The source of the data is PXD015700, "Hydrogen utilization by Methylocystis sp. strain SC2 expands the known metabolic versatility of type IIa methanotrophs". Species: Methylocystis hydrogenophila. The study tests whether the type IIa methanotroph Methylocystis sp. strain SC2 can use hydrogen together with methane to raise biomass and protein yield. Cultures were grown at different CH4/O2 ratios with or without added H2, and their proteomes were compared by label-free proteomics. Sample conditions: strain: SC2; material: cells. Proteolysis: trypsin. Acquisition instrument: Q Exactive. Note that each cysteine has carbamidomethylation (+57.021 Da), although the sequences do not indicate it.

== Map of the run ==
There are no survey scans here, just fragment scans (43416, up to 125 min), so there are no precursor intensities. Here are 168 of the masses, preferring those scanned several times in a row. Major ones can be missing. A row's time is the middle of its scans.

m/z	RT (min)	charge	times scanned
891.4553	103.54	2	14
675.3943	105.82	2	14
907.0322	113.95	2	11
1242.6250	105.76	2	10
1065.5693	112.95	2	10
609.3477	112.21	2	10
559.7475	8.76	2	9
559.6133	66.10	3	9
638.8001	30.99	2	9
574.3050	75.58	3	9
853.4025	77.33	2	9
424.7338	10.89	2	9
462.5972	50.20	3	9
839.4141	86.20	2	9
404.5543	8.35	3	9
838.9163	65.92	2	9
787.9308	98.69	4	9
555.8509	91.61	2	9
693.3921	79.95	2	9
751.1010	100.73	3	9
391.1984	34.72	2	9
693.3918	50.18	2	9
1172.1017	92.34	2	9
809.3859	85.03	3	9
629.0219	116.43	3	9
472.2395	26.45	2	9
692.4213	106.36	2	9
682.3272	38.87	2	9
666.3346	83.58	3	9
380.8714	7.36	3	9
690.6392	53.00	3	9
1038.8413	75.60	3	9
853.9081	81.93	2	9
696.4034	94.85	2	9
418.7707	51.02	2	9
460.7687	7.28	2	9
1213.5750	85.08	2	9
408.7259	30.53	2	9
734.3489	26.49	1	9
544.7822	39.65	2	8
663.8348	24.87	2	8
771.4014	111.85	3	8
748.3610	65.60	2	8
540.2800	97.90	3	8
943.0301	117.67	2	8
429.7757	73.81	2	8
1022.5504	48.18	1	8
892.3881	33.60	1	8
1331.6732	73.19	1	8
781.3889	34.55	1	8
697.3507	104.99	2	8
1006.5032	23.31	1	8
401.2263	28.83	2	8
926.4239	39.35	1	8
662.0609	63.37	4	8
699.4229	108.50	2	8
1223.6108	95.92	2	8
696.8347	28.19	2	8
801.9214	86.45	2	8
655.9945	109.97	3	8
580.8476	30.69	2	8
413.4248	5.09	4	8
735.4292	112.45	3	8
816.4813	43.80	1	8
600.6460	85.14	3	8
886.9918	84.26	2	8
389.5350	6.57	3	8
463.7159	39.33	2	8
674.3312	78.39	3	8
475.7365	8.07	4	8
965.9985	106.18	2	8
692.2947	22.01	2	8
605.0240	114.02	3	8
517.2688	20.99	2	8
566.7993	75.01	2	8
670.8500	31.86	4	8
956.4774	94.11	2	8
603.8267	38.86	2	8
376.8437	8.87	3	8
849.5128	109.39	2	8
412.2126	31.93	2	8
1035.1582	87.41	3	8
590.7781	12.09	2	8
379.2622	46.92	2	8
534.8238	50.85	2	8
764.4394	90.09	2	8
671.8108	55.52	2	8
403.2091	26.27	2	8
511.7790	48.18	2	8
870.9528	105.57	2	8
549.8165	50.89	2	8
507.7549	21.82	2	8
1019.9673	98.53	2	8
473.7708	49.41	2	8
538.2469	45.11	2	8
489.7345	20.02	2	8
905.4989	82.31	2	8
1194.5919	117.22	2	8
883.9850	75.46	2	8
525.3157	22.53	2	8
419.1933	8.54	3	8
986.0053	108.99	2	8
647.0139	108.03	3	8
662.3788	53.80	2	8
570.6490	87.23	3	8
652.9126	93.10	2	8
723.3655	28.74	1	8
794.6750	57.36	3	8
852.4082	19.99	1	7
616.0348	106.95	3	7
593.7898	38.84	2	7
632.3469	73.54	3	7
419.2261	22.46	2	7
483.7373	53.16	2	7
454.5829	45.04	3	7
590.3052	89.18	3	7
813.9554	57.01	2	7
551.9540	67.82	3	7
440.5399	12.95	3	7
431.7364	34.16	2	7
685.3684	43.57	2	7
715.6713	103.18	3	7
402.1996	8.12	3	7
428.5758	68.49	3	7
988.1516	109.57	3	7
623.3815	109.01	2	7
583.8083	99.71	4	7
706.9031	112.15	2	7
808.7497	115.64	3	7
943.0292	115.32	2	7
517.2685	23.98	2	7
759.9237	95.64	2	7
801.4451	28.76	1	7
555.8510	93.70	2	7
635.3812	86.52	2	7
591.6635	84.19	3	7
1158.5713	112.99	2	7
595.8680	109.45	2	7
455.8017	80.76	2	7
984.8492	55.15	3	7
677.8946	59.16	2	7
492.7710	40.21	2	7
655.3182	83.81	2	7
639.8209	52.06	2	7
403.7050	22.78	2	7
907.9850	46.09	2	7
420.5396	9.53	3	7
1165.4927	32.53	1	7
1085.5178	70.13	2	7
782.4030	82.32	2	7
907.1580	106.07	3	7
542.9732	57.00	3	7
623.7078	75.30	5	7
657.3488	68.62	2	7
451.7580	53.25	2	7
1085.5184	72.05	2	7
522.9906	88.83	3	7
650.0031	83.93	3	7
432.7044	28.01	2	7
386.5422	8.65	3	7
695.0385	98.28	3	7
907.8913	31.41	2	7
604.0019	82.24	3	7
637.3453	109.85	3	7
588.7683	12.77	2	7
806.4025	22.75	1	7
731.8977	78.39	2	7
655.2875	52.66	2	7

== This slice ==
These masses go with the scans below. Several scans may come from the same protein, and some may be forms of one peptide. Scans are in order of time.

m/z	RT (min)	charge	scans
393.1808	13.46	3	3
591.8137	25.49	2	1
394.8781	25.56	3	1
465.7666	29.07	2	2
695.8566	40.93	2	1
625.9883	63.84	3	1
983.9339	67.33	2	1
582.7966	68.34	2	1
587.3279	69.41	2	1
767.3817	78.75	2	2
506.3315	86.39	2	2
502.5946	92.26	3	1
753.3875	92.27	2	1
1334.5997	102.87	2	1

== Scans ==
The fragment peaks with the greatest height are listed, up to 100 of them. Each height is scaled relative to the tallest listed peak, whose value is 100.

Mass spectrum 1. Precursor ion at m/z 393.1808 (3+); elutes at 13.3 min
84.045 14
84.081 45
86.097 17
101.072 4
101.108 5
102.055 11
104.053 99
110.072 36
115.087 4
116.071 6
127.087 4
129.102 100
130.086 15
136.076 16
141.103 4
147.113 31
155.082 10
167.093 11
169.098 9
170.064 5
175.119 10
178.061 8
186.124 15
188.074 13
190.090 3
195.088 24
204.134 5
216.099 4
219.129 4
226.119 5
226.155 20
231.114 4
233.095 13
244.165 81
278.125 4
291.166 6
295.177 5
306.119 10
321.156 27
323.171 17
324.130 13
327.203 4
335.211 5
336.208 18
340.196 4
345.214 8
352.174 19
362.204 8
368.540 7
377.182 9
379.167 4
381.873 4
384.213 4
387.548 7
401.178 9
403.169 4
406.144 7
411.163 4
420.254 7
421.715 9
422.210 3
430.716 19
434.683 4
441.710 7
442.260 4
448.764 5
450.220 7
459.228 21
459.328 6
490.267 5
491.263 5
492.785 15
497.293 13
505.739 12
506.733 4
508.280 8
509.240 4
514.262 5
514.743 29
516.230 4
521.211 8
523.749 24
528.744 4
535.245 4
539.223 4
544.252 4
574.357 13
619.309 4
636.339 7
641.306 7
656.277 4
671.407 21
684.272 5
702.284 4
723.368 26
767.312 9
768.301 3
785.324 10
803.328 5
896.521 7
Matched peaks:
84.05,E-H2O immonium
84.08,K-NH3 immonium
101.07,Q immonium
101.11,K immonium
102.06,E immonium
104.05,M immonium
110.07,H immonium
129.10,y1-H2O
130.09,y1-NH3
136.08,Y immonium
147.11,y1
226.16,y2-H2O
233.10,a2
244.17,y2
306.12,internal-EGH-H2O
324.13,internal-EGH
327.20,y3-H2O
345.21,y3
411.16,internal-EGHS
421.72,y7-H2O^2
430.72,y7^2
450.22,y8-H2O^2
459.23,y8^2
490.27,y4-H2O
508.28,y4
514.74,y9-H2O^2
523.75,y9^2
619.31,y5-NH3
636.34,y5
723.37,y6
Leading candidate: MEGHSQYTPK
Match probability: 0.99
Protein: Cytochrome b (EHO51_07250, A0A3G8M3H7, Methylocystis rosea)
Probably co-isolated: GKPGPAPDALKK/3 at m/z 393.57, with b2 186.12, b4 340.20, y4 459.33, y5 574.36, y6 671.41, y9 896.52

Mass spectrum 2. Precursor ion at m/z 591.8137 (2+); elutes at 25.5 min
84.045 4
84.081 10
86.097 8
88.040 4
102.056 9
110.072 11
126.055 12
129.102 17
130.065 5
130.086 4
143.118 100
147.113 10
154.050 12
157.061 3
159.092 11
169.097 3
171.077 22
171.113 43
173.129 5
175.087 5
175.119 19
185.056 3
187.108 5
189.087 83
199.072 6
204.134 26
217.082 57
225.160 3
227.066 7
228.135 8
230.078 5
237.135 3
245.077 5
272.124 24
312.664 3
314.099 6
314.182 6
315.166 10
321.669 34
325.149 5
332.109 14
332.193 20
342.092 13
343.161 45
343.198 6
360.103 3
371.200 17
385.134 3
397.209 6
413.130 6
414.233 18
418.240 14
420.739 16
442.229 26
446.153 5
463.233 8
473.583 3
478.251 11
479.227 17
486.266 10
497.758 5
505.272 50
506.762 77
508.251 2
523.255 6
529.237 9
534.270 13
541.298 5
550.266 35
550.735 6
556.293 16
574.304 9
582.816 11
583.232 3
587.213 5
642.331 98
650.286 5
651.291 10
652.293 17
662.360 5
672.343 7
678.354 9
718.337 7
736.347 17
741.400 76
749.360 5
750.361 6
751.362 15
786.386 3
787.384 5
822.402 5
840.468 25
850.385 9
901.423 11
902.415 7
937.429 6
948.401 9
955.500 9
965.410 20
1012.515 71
Matched peaks:
88.04,D immonium
110.07,H immonium
143.12,a2
169.10,internal-SV-H2O
171.11,b2
175.12,y1
187.11,internal-SV
228.14,b3
237.14,internal-VH
272.12,internal-VGD
312.66,y6-H2O^2
315.17,a4
321.67,y6^2
325.15,b4-H2O
343.16,b4
371.20,y7^2
414.23,a5
418.24,y4
420.74,y8^2
442.23,b5
478.25,y9^2
497.76,y10-H2O^2
505.27,y5
506.76,y10^2
541.30,b6
556.29,y11^2
642.33,y6
678.35,b7
741.40,y7
822.40,b9
840.47,y8
955.50,y9
1012.52,y10
Leading candidate: AVGDVVHSGSVR
Match probability: 0.99
Protein: Uncharacterized protein (F7D13_15980, A0ABX6EL35, Methylocystis rosea)
Probably co-isolated: SEDNWAM[Oxidation]QGK/2 at m/z 591.25, with y1 147.11, y2 204.13, b2 217.08, b3 332.11, y3 332.19, b4 446.15, y4 479.23, y5 550.27, y6 736.35, y7 850.39, y8 965.41

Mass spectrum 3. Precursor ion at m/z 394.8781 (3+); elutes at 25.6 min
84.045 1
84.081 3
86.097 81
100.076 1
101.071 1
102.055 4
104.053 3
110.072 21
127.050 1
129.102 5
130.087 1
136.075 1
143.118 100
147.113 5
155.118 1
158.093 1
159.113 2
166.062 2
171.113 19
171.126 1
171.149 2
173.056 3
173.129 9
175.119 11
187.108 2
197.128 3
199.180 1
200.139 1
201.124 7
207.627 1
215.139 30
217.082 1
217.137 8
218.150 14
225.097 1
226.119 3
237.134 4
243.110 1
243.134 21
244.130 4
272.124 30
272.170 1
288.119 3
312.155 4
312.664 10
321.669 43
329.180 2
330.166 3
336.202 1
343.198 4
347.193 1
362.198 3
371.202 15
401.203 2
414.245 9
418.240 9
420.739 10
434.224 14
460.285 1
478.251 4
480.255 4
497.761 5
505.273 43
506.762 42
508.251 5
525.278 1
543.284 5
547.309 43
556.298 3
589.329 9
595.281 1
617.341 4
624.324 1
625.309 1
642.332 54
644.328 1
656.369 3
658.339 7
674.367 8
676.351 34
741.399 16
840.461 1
The same neutral mass as scan 2, in a different charge state and at about the same time. The peaks in common include scan 2's y6^2, y7, y7^2, y8, y8^2, y9^2, y10^2 and y11^2.
Matched peaks:
110.07,H immonium
143.12,a2
158.09,y1-NH3
159.11,internal-SV-CO
171.11,b2
173.06,internal-GD
175.12,y1
187.11,internal-SV
200.14,a3
225.10,internal-HS
226.12,internal-GSV-H2O
237.13,internal-VH
244.13,internal-GSV
272.12,internal-VGD
312.66,y6-H2O^2
321.67,y6^2
336.20,internal-VVH
362.20,y7-H2O^2
371.20,y7^2
418.24,y4
420.74,y8^2
478.25,y9^2
497.76,y10-H2O^2
505.27,y5
506.76,y10^2
556.30,y11^2
624.32,y6-H2O
625.31,y6-NH3
642.33,y6
741.40,y7
840.46,y8
Leading candidate: AVGDVVHSGSVR
Match probability: 0.99
Protein: Uncharacterized protein (F7D13_15980, A0ABX6EL35, Methylocystis rosea)
Probably co-isolated: IEISEAK/2 at m/z 395.22, with y1 147.11, y2 218.15, b2 243.13, y3 347.19, y4 434.22, y5 547.31, y6 676.35

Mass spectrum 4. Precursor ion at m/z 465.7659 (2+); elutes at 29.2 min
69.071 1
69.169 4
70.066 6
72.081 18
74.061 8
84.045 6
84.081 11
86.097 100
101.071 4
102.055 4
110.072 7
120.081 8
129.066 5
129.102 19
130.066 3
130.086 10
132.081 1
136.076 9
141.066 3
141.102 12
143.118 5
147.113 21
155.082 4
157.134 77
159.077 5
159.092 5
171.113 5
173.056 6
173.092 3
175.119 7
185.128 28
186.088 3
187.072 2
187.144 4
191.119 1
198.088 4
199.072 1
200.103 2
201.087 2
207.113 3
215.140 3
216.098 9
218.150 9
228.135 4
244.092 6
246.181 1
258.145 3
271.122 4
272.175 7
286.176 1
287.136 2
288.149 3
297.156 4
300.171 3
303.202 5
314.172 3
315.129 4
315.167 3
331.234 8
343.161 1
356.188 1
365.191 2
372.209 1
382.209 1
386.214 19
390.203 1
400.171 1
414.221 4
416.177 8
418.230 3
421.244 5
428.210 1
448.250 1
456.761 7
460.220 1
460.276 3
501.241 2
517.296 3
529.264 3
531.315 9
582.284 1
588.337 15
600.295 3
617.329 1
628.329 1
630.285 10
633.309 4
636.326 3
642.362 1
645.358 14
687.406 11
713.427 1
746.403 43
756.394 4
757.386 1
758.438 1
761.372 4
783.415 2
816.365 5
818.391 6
Matched peaks:
74.06,T immonium
84.05,E-H2O immonium
84.08,K-NH3 immonium
86.10,L/I immonium
102.06,E immonium
129.10,y1-H2O
130.09,y1-NH3
147.11,y1
157.13,a2
173.09,internal-AE-CO
185.13,b2
186.09,internal-NA
187.14,internal-LT-CO
198.09,internal-TN-H2O
201.09,internal-AE
215.14,internal-LT
216.10,internal-TN
218.15,y2
286.18,b3
287.14,internal-TNA
314.17,internal-AEI
315.13,internal-NAE
331.23,y3
365.19,y7-NH3^2
382.21,b4-H2O
416.18,internal-TNAE
421.24,y8-H2O^2
456.76,precursor-H2O^2
460.28,y4
531.32,y5
582.28,b6-H2O
600.30,b6
628.33,y6-NH3
645.36,y6
746.40,y7
Leading candidate: ALTNAEIAK
Match probability: 0.99
Protein: Uncharacterized protein (F7D13_15980, A0ABX6EL35, Methylocystis rosea)
Probably co-isolated: GDAVAVDGVK/2 at m/z 465.75, with b2 173.06, b3 244.09, y2 246.18, y3 303.20, b4 343.16, y4 418.23, y5 517.30, y6 588.34, y7 687.41, y8 758.44

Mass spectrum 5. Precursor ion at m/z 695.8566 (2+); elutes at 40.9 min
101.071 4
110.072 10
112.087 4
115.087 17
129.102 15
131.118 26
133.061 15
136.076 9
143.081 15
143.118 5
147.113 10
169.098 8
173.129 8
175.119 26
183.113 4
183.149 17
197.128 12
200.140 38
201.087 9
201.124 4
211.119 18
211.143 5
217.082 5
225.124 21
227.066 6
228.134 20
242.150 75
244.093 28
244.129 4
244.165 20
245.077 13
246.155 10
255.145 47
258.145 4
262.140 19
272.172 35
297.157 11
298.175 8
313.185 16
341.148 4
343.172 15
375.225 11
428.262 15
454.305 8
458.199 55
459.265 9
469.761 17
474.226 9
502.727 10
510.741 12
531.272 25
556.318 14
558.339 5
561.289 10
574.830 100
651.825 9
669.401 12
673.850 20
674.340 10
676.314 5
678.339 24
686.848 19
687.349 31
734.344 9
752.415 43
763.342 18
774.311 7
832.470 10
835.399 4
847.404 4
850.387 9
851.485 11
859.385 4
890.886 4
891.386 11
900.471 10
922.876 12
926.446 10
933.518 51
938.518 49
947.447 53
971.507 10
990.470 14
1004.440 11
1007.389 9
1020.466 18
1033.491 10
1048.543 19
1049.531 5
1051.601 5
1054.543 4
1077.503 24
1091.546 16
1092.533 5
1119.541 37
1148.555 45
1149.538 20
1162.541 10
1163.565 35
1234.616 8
Matched peaks:
101.07,Q immonium
112.09,R-NH3 immonium
136.08,Y immonium
175.12,y1
211.12,b2-NH3
255.15,y2-NH3
272.17,y2
343.17,b3
428.26,y4
458.20,b4
510.74,b9^2
556.32,y5
651.83,y11-NH3^2
669.40,y6
686.85,precursor-H2O^2
687.35,precursor-NH3^2
832.47,y7
835.40,b7
933.52,y8
1020.47,b9
1048.54,y9
1091.55,a10
1119.54,b10
1163.57,y10
Leading candidate: ARDDTYLQGVPR
Match probability: 0.99
Protein: Sugar kinase (F7D13_01285, A0ABX6EFX5, Methylocystis rosea)
Probably co-isolated: DQPISVGHVGGAVR/2 at m/z 696.37, with b2 244.09, b3 341.15, y5 459.27, y6 558.34, y8 752.42, y9 851.49, y10 938.52, y11 1051.60

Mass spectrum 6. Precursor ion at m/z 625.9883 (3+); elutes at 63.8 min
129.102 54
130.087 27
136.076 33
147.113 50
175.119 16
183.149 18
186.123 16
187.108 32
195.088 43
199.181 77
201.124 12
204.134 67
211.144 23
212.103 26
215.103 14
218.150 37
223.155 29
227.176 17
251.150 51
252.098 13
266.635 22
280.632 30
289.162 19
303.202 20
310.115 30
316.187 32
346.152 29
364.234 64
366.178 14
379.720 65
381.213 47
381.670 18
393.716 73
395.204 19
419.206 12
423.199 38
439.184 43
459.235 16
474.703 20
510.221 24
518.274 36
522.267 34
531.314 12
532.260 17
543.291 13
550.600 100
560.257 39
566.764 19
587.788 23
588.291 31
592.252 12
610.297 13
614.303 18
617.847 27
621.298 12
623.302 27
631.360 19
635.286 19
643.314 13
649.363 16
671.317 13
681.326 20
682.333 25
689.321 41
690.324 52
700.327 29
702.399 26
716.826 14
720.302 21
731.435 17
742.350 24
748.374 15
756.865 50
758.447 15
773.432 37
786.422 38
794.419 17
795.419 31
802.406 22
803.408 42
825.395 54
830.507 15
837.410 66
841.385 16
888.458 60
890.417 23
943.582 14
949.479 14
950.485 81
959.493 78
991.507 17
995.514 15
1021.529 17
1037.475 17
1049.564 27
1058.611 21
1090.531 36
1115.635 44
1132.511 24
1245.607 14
Matched peaks:
129.10,y1-H2O
130.09,y1-NH3
136.08,Y immonium
147.11,y1
199.18,a2
201.12,y2-NH3
218.15,y2
227.18,b2
316.19,y5^2
364.23,b3
366.18,internal-HLD
381.21,y3
393.72,b7^2
459.24,b8^2
518.27,y4
550.60,y15^3
587.79,b11^2
588.29,y16^3
614.30,y11^2
623.30,b12^2
631.36,y5
649.36,b6
700.33,y13^2
702.40,y6
748.37,b14^2
756.87,y14^2
773.43,y7
786.42,b7
825.40,y15^2
888.46,y8
959.49,y9
1090.53,y10
1245.61,b12
Leading candidate: LLHLDGHMADAALHYAK
Match probability: 0.50
Could also be: LLHIDGHMADAALHYAK (prob. 0.50)
Mass alone cannot separate the I and L versions.
Protein: Sugar kinase (F7D13_01285, A0ABX6EFX5, Methylocystis rosea)
Probably co-isolated: HGDLVSIDLVGK/2 at m/z 626.85, with b2 195.09, y2 204.13, y3 303.20, b3 310.12, b4 423.20, b5 522.27, y5 531.31, b8 837.41, y9 943.58, b10 1049.56, y10 1058.61, y11 1115.64

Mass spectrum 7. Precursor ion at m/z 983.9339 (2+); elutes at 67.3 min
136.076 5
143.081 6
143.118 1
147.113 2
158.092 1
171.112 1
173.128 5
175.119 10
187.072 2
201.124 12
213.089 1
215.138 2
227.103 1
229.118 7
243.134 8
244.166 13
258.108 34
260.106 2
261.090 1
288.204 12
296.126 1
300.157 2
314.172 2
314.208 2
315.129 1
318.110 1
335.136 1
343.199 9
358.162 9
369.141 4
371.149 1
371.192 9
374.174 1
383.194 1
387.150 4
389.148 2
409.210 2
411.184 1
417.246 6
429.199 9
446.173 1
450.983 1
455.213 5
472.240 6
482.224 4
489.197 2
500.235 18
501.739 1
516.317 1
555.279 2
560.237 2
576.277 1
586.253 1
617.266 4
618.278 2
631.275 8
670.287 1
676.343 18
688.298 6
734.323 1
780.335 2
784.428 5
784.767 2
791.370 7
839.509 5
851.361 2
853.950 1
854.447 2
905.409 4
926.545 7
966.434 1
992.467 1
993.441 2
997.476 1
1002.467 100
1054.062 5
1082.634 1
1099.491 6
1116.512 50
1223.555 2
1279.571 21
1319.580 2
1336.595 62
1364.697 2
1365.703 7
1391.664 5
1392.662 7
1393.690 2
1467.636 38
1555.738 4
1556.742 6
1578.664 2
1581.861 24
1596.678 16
Matched peaks:
136.08,Y immonium
143.08,b2
158.09,y1-NH3
175.12,y1
187.07,internal-AD
201.12,internal-DL-CO
215.14,internal-LE-CO
229.12,internal-DL
243.13,internal-LE
258.11,b3
260.11,internal-CV
261.09,internal-EM
288.20,y2
300.16,internal-ADL
318.11,internal-EMG
335.14,internal-GYN
343.20,a4
358.16,internal-DLE
371.19,b4
374.17,internal-LEM
389.15,internal-CVE
417.25,y3
429.20,internal-ADLE
472.24,a5
482.22,b5-H2O
500.24,b5
501.74,y8^2
516.32,y4
631.28,b6
670.29,b7-H2O
676.34,y5
688.30,b7
734.32,y12^2
791.37,y6
851.36,b8
905.41,y7
1002.47,y8
1099.49,y9-NH3
1116.51,y9
1279.57,y10
1319.58,y11-NH3
1336.60,y11
1467.64,y12
1578.66,y13-H2O
1596.68,y13
Leading candidate: AADLEMGYNPNDCVELR
Match probability: 0.99
Protein: Uncharacterized protein (F7D13_15980, A0ABX6EL35, Methylocystis rosea)

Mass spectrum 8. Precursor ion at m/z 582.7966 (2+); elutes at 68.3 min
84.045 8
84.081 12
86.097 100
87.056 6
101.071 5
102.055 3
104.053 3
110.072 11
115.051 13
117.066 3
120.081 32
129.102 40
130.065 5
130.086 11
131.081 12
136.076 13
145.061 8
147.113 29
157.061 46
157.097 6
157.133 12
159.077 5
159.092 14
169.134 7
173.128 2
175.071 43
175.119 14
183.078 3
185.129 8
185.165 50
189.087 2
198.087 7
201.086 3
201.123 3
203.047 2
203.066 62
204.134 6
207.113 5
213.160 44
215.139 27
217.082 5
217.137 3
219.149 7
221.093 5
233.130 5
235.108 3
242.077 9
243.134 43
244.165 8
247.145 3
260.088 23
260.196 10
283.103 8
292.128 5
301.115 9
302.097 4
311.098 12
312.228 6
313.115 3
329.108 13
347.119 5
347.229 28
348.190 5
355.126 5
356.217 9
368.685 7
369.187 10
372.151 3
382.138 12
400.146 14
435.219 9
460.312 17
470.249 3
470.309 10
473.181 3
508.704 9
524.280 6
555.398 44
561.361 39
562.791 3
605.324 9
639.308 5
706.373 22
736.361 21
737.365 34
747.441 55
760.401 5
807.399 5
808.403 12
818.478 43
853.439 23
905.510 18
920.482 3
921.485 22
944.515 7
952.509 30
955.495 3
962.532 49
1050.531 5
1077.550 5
Matched peaks:
84.08,K-NH3 immonium
86.10,L/I immonium
129.10,y1-H2O
130.09,y1-NH3
147.11,y1
159.09,W immonium
175.07,a2
203.07,b2
242.08,b3-H2O
260.09,b3
260.20,y2
329.11,b4-H2O
347.12,b4
347.23,y3
400.15,b5-H2O
460.31,y4
561.36,y5
747.44,y6
818.48,y7
905.51,y8
944.52,y9-H2O
962.53,y9
1077.55,y10
Leading candidate: SDGSAWTLSLK
Match probability: 0.99
Protein: Uncharacterized protein (F7D13_15980, A0ABX6EL35, Methylocystis rosea)
Probably co-isolated: LVVFTGLSGSGK/2 at m/z 582.83, with y2 204.13, b2 213.16, b3 312.23, y4 348.19, y5 435.22, y7 605.32, y8 706.37, y9 853.44, y10 952.51

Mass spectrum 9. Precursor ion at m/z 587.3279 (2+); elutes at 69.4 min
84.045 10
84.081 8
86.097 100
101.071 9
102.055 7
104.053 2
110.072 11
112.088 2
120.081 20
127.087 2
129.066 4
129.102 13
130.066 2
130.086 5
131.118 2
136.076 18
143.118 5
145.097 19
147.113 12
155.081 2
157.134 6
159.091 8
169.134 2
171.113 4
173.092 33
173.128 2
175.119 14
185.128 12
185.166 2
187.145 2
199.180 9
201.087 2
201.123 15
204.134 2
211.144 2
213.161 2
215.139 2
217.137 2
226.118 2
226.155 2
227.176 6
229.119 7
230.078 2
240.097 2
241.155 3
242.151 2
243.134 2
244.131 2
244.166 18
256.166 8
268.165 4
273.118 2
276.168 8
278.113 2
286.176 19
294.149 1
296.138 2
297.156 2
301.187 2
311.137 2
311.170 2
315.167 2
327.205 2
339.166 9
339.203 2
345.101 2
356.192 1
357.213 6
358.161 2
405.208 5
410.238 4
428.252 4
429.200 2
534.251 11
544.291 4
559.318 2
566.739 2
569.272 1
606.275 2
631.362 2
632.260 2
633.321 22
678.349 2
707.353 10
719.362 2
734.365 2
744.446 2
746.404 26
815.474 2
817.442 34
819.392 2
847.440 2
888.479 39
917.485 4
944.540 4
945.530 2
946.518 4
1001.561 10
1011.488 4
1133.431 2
Matched peaks:
84.05,E-H2O immonium
86.10,L/I immonium
102.06,E immonium
112.09,R-NH3 immonium
145.10,a2
155.08,b2-H2O
157.13,internal-AL-CO
173.09,b2
175.12,y1
185.13,internal-AL
199.18,internal-LI-CO
201.12,internal-ID-CO
227.18,internal-LI
229.12,internal-ID
256.17,internal-ALA
268.17,b3-H2O
276.17,y2
286.18,b3
327.21,internal-ALAA
339.20,b4-H2O
357.21,b4
358.16,internal-IDE
405.21,y3
410.24,b5-H2O
428.25,b5
633.32,y5
746.40,y6
817.44,y7
888.48,y8
1001.56,y9
Leading candidate: TALAALIDETR
Match probability: 0.99
Protein: Bifunctional protein PutA (putA, A0ABX6EKB6, Methylocystis rosea)

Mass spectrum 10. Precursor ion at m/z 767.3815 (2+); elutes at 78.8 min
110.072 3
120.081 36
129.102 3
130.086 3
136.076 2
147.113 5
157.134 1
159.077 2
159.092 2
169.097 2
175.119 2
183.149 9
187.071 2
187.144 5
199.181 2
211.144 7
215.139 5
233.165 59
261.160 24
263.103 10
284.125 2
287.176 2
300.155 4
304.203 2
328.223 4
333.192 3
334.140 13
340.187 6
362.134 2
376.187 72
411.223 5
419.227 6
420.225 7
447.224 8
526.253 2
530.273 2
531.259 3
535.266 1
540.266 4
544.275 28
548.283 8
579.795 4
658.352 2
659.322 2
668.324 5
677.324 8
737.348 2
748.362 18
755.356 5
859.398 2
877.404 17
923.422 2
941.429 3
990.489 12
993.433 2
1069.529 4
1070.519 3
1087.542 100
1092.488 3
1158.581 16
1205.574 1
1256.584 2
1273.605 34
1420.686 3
Matched peaks:
120.08,F immonium
129.10,y1-H2O
130.09,y1-NH3
147.11,y1
159.08,internal-DA-CO
159.09,W immonium
169.10,internal-AP
183.15,internal-PL-CO
187.07,internal-DA
211.14,internal-PL
233.17,a2
261.16,b2
263.10,internal-FD
284.13,internal-DAP
333.19,y2
334.14,internal-FDA
340.19,internal-PLE
376.19,b3
411.22,internal-APLE
419.23,a4
420.23,y3
447.22,b4
530.27,y4-H2O
531.26,y4-NH3
535.27,y9-H2O^2
540.27,internal-PLEAE
544.28,b5
548.28,y4
579.80,y10^2
668.32,internal-PLEAEQ
677.32,y5
748.36,y6
859.40,y7-H2O
877.40,y7
990.49,y8
1069.53,y9-H2O
1070.52,y9-NH3
1087.54,y9
1158.58,y10
1256.58,y11-NH3
1273.61,y11
1420.69,y12
Leading candidate: LFDAPLEAEQSWK
Match probability: 0.99
Protein: Uncharacterized protein (F7D13_15980, A0ABX6EL35, Methylocystis rosea)

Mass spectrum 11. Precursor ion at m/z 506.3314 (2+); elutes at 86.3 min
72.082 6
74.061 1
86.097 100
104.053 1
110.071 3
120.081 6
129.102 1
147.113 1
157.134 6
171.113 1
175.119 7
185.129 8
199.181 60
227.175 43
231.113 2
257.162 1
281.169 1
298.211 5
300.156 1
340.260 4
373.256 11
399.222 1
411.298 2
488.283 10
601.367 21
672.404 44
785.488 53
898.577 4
Matched peaks:
72.08,V immonium
86.10,L/I immonium
157.13,internal-IA-CO
175.12,y1
185.13,internal-IA
199.18,a2
227.18,b2
257.16,y2-NH3
298.21,internal-LIA
300.16,internal-AID
340.26,b3
373.26,y3
399.22,internal-AIDV
411.30,b4
488.28,y4
601.37,y5
672.40,y6
785.49,y7
898.58,y8
Leading candidate: LLIAIDVVR
Match probability: 0.99
Protein: Uncharacterized protein (F7D13_15980, A0ABX6EL35, Methylocystis rosea)

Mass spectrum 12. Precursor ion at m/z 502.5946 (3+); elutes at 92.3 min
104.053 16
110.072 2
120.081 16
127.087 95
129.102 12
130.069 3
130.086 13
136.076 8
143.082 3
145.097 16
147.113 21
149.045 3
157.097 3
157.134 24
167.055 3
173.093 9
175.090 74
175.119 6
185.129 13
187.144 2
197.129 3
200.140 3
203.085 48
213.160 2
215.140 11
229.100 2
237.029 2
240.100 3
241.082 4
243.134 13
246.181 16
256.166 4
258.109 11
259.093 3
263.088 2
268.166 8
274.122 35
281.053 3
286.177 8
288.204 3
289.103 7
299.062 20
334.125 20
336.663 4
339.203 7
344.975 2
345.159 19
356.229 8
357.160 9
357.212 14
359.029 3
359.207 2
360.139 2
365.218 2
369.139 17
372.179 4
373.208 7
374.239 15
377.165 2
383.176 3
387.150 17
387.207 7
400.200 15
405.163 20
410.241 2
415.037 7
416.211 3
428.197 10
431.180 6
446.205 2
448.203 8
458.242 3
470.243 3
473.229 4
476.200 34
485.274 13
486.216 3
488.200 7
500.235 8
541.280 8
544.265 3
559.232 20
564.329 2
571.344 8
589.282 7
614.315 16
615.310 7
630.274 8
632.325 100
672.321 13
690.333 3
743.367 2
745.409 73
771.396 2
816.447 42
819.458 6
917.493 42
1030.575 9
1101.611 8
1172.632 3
Matched peaks:
104.05,M immonium
129.10,y1-H2O
130.09,y1-NH3
143.08,internal-AA
145.10,internal-TA-CO
147.11,y1
157.13,internal-AI-CO
173.09,internal-TA
175.09,a2
185.13,internal-AI
187.14,internal-IT-CO
197.13,internal-IT-H2O
203.09,b2
215.14,internal-IT
240.10,internal-EQ-H2O
241.08,internal-EE-H2O
243.13,internal-LE
246.18,y2
256.17,internal-AAI
258.11,internal-EQ
259.09,internal-EE
263.09,internal-MM
268.17,internal-AIT-H2O
274.12,internal-MAA
286.18,internal-AIT
334.13,b3
356.23,y3-H2O
357.21,y3-NH3
372.18,internal-LEE
373.21,y6^2
374.24,y3
377.17,a4
387.15,b4-H2O
387.21,internal-MAAI
405.16,b4
448.20,a5
476.20,b5
485.27,y4-H2O
486.22,internal-EEQV
500.24,internal-LEEQ
589.28,b6
614.32,y5-H2O
632.33,y5
672.32,b7-H2O
690.33,b7
745.41,y6
816.45,y7
917.49,y8
1030.58,y9
1101.61,y10
Leading candidate: AMMAAITALEEQVK
Match probability: 0.99
Protein: Uncharacterized protein (F7D13_15980, A0ABX6EL35, Methylocystis rosea)

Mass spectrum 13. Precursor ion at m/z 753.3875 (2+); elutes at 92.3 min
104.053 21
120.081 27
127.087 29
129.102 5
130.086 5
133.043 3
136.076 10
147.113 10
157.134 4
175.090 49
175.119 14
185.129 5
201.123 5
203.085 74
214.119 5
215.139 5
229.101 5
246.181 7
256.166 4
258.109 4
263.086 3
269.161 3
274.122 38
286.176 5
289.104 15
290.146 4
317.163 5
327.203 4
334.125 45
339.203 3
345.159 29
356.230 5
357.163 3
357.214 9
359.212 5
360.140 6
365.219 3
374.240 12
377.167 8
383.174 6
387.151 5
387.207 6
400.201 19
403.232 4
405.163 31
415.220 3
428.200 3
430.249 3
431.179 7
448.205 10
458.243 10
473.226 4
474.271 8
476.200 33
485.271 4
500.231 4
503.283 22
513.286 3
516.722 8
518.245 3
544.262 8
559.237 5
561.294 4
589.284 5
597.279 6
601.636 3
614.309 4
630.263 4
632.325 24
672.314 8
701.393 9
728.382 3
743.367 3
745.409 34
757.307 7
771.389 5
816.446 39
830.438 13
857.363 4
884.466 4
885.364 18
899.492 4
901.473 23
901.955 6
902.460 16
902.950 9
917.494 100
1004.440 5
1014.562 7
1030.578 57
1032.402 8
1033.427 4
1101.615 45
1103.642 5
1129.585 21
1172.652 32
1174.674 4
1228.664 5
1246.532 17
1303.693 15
The same neutral mass as scan 12, in a different charge state and at about the same time. Recurring here: scan 12's y2, y3, y5, y6, y7, y8, y9 and y10.
Matched peaks:
104.05,M immonium
129.10,y1-H2O
130.09,y1-NH3
147.11,y1
157.13,internal-AI-CO
175.09,a2
185.13,internal-AI
203.09,b2
215.14,internal-IT
246.18,y2
256.17,internal-AAI
258.11,internal-EQ
274.12,internal-MAA
286.18,internal-AIT
334.13,b3
356.23,y3-H2O
357.21,y3-NH3
374.24,y3
377.17,a4
387.15,b4-H2O
387.21,internal-MAAI
405.16,b4
415.22,internal-TALE
448.21,a5
476.20,b5
485.27,y4-H2O
503.28,y4
589.28,b6
614.31,y5-H2O
632.33,y5
672.31,b7-H2O
728.38,y6-NH3
745.41,y6
816.45,y7
899.49,y8-H2O
917.49,y8
1030.58,y9
1101.62,y10
1172.65,y11
1303.69,y12
Leading candidate: AMMAAITALEEQVK
Match probability: 0.99
Protein: Uncharacterized protein (F7D13_15980, A0ABX6EL35, Methylocystis rosea)
Probably co-isolated: RYYGGCQFVDIAENLAIDR/3 at m/z 754.03, with y1 175.12, y2 290.15, y3 403.23, y4 474.27, b5 597.28, y6 701.39, b6 757.31, y7 830.44, b7 885.36, y8 901.47, y9 1014.56, y10 1129.59, b10 1246.53

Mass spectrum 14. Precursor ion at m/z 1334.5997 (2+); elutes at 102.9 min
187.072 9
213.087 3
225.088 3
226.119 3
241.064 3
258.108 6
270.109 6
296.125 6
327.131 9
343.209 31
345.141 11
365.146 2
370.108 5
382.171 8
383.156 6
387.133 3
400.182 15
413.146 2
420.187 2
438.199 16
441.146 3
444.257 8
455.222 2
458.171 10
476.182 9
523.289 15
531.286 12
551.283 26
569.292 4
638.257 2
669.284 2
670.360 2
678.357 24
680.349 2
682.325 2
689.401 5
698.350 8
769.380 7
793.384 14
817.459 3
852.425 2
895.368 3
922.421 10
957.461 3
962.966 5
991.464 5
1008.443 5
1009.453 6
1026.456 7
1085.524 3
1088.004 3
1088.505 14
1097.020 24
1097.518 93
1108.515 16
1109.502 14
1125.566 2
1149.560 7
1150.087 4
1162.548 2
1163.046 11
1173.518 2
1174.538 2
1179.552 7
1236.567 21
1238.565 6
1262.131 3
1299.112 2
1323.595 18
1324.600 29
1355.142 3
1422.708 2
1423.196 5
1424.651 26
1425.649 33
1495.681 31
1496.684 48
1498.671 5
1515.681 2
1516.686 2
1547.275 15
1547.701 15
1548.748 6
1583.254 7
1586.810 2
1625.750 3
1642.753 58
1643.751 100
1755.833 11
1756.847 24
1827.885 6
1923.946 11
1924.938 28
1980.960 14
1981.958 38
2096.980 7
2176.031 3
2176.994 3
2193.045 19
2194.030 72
Matched peaks:
187.07,b2
226.12,internal-GPA
258.11,b3
270.11,internal-PDG
327.13,b4-H2O
343.21,y3
345.14,b4
438.20,internal-PDGPA
444.26,y4
458.17,b5-H2O
476.18,b5
531.29,y5
551.28,internal-PDGPAI
678.36,y6
793.38,y7
895.37,b10-H2O
922.42,y8
1008.44,b11-H2O
1009.45,b11-H2O 13C
1026.46,b11
1088.00,y21-H2O^2
1088.51,y21-NH3^2
1097.02,y21^2
1108.52,y9
1162.55,y22^2
1173.52,b12
1179.55,y10
1236.57,y11
1323.60,y12
1424.65,y13
1425.65,y13 13C
1495.68,y14
1496.68,y14 13C
1642.75,y15
1643.75,y15 13C
1755.83,y16
1923.95,y18
1980.96,y19
2193.05,y21
Leading candidate: GEASMPDGPAIFATSGAWEDFSTPAR
Match probability: 0.99
Protein: Uncharacterized protein (F7D13_15980, A0ABX6EL35, Methylocystis rosea)

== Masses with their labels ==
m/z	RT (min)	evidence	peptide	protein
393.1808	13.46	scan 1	MEGHSQYTPK	Cytochrome b (A0A3G8M3H7)
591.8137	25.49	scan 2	AVGDVVHSGSVR	Uncharacterized protein (A0ABX6EL35)
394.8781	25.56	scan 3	AVGDVVHSGSVR	Uncharacterized protein (A0ABX6EL35)
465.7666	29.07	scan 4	ALTNAEIAK	Uncharacterized protein (A0ABX6EL35)
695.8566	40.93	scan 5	ARDDTYLQGVPR	Sugar kinase (A0ABX6EFX5)
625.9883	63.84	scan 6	LLHLDGHMADAALHYAK (I or L uncertain)	Sugar kinase (A0ABX6EFX5)
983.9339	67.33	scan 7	AADLEMGYNPNDCVELR	Uncharacterized protein (A0ABX6EL35)
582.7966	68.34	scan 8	SDGSAWTLSLK	Uncharacterized protein (A0ABX6EL35)
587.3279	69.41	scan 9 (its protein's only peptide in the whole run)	TALAALIDETR	putA (rests on one peptide)
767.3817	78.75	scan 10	LFDAPLEAEQSWK	Uncharacterized protein (A0ABX6EL35)
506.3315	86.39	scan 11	LLIAIDVVR	Uncharacterized protein (A0ABX6EL35)
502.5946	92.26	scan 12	AMMAAITALEEQVK	Uncharacterized protein (A0ABX6EL35)
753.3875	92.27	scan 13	AMMAAITALEEQVK	Uncharacterized protein (A0ABX6EL35)
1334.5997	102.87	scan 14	GEASMPDGPAIFATSGAWEDFSTPAR	Uncharacterized protein (A0ABX6EL35)

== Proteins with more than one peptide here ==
- Scans 2, 3, 4, 7, 8, 10, 11, 12, 13 and 14: 8 peptides of Uncharacterized protein (F7D13_15980, A0ABX6EL35, Methylocystis rosea). These scans cover residues 162-174, 325-336, 435-443, 480-493, 511-536, 540-548, 594-604 and 610-626 of its 666 residues.
- Scans 5 and 6: 2 peptides of Sugar kinase (F7D13_01285, A0ABX6EFX5, Methylocystis rosea). These scans cover residues 105-116 and 124-140 of its 302 residues.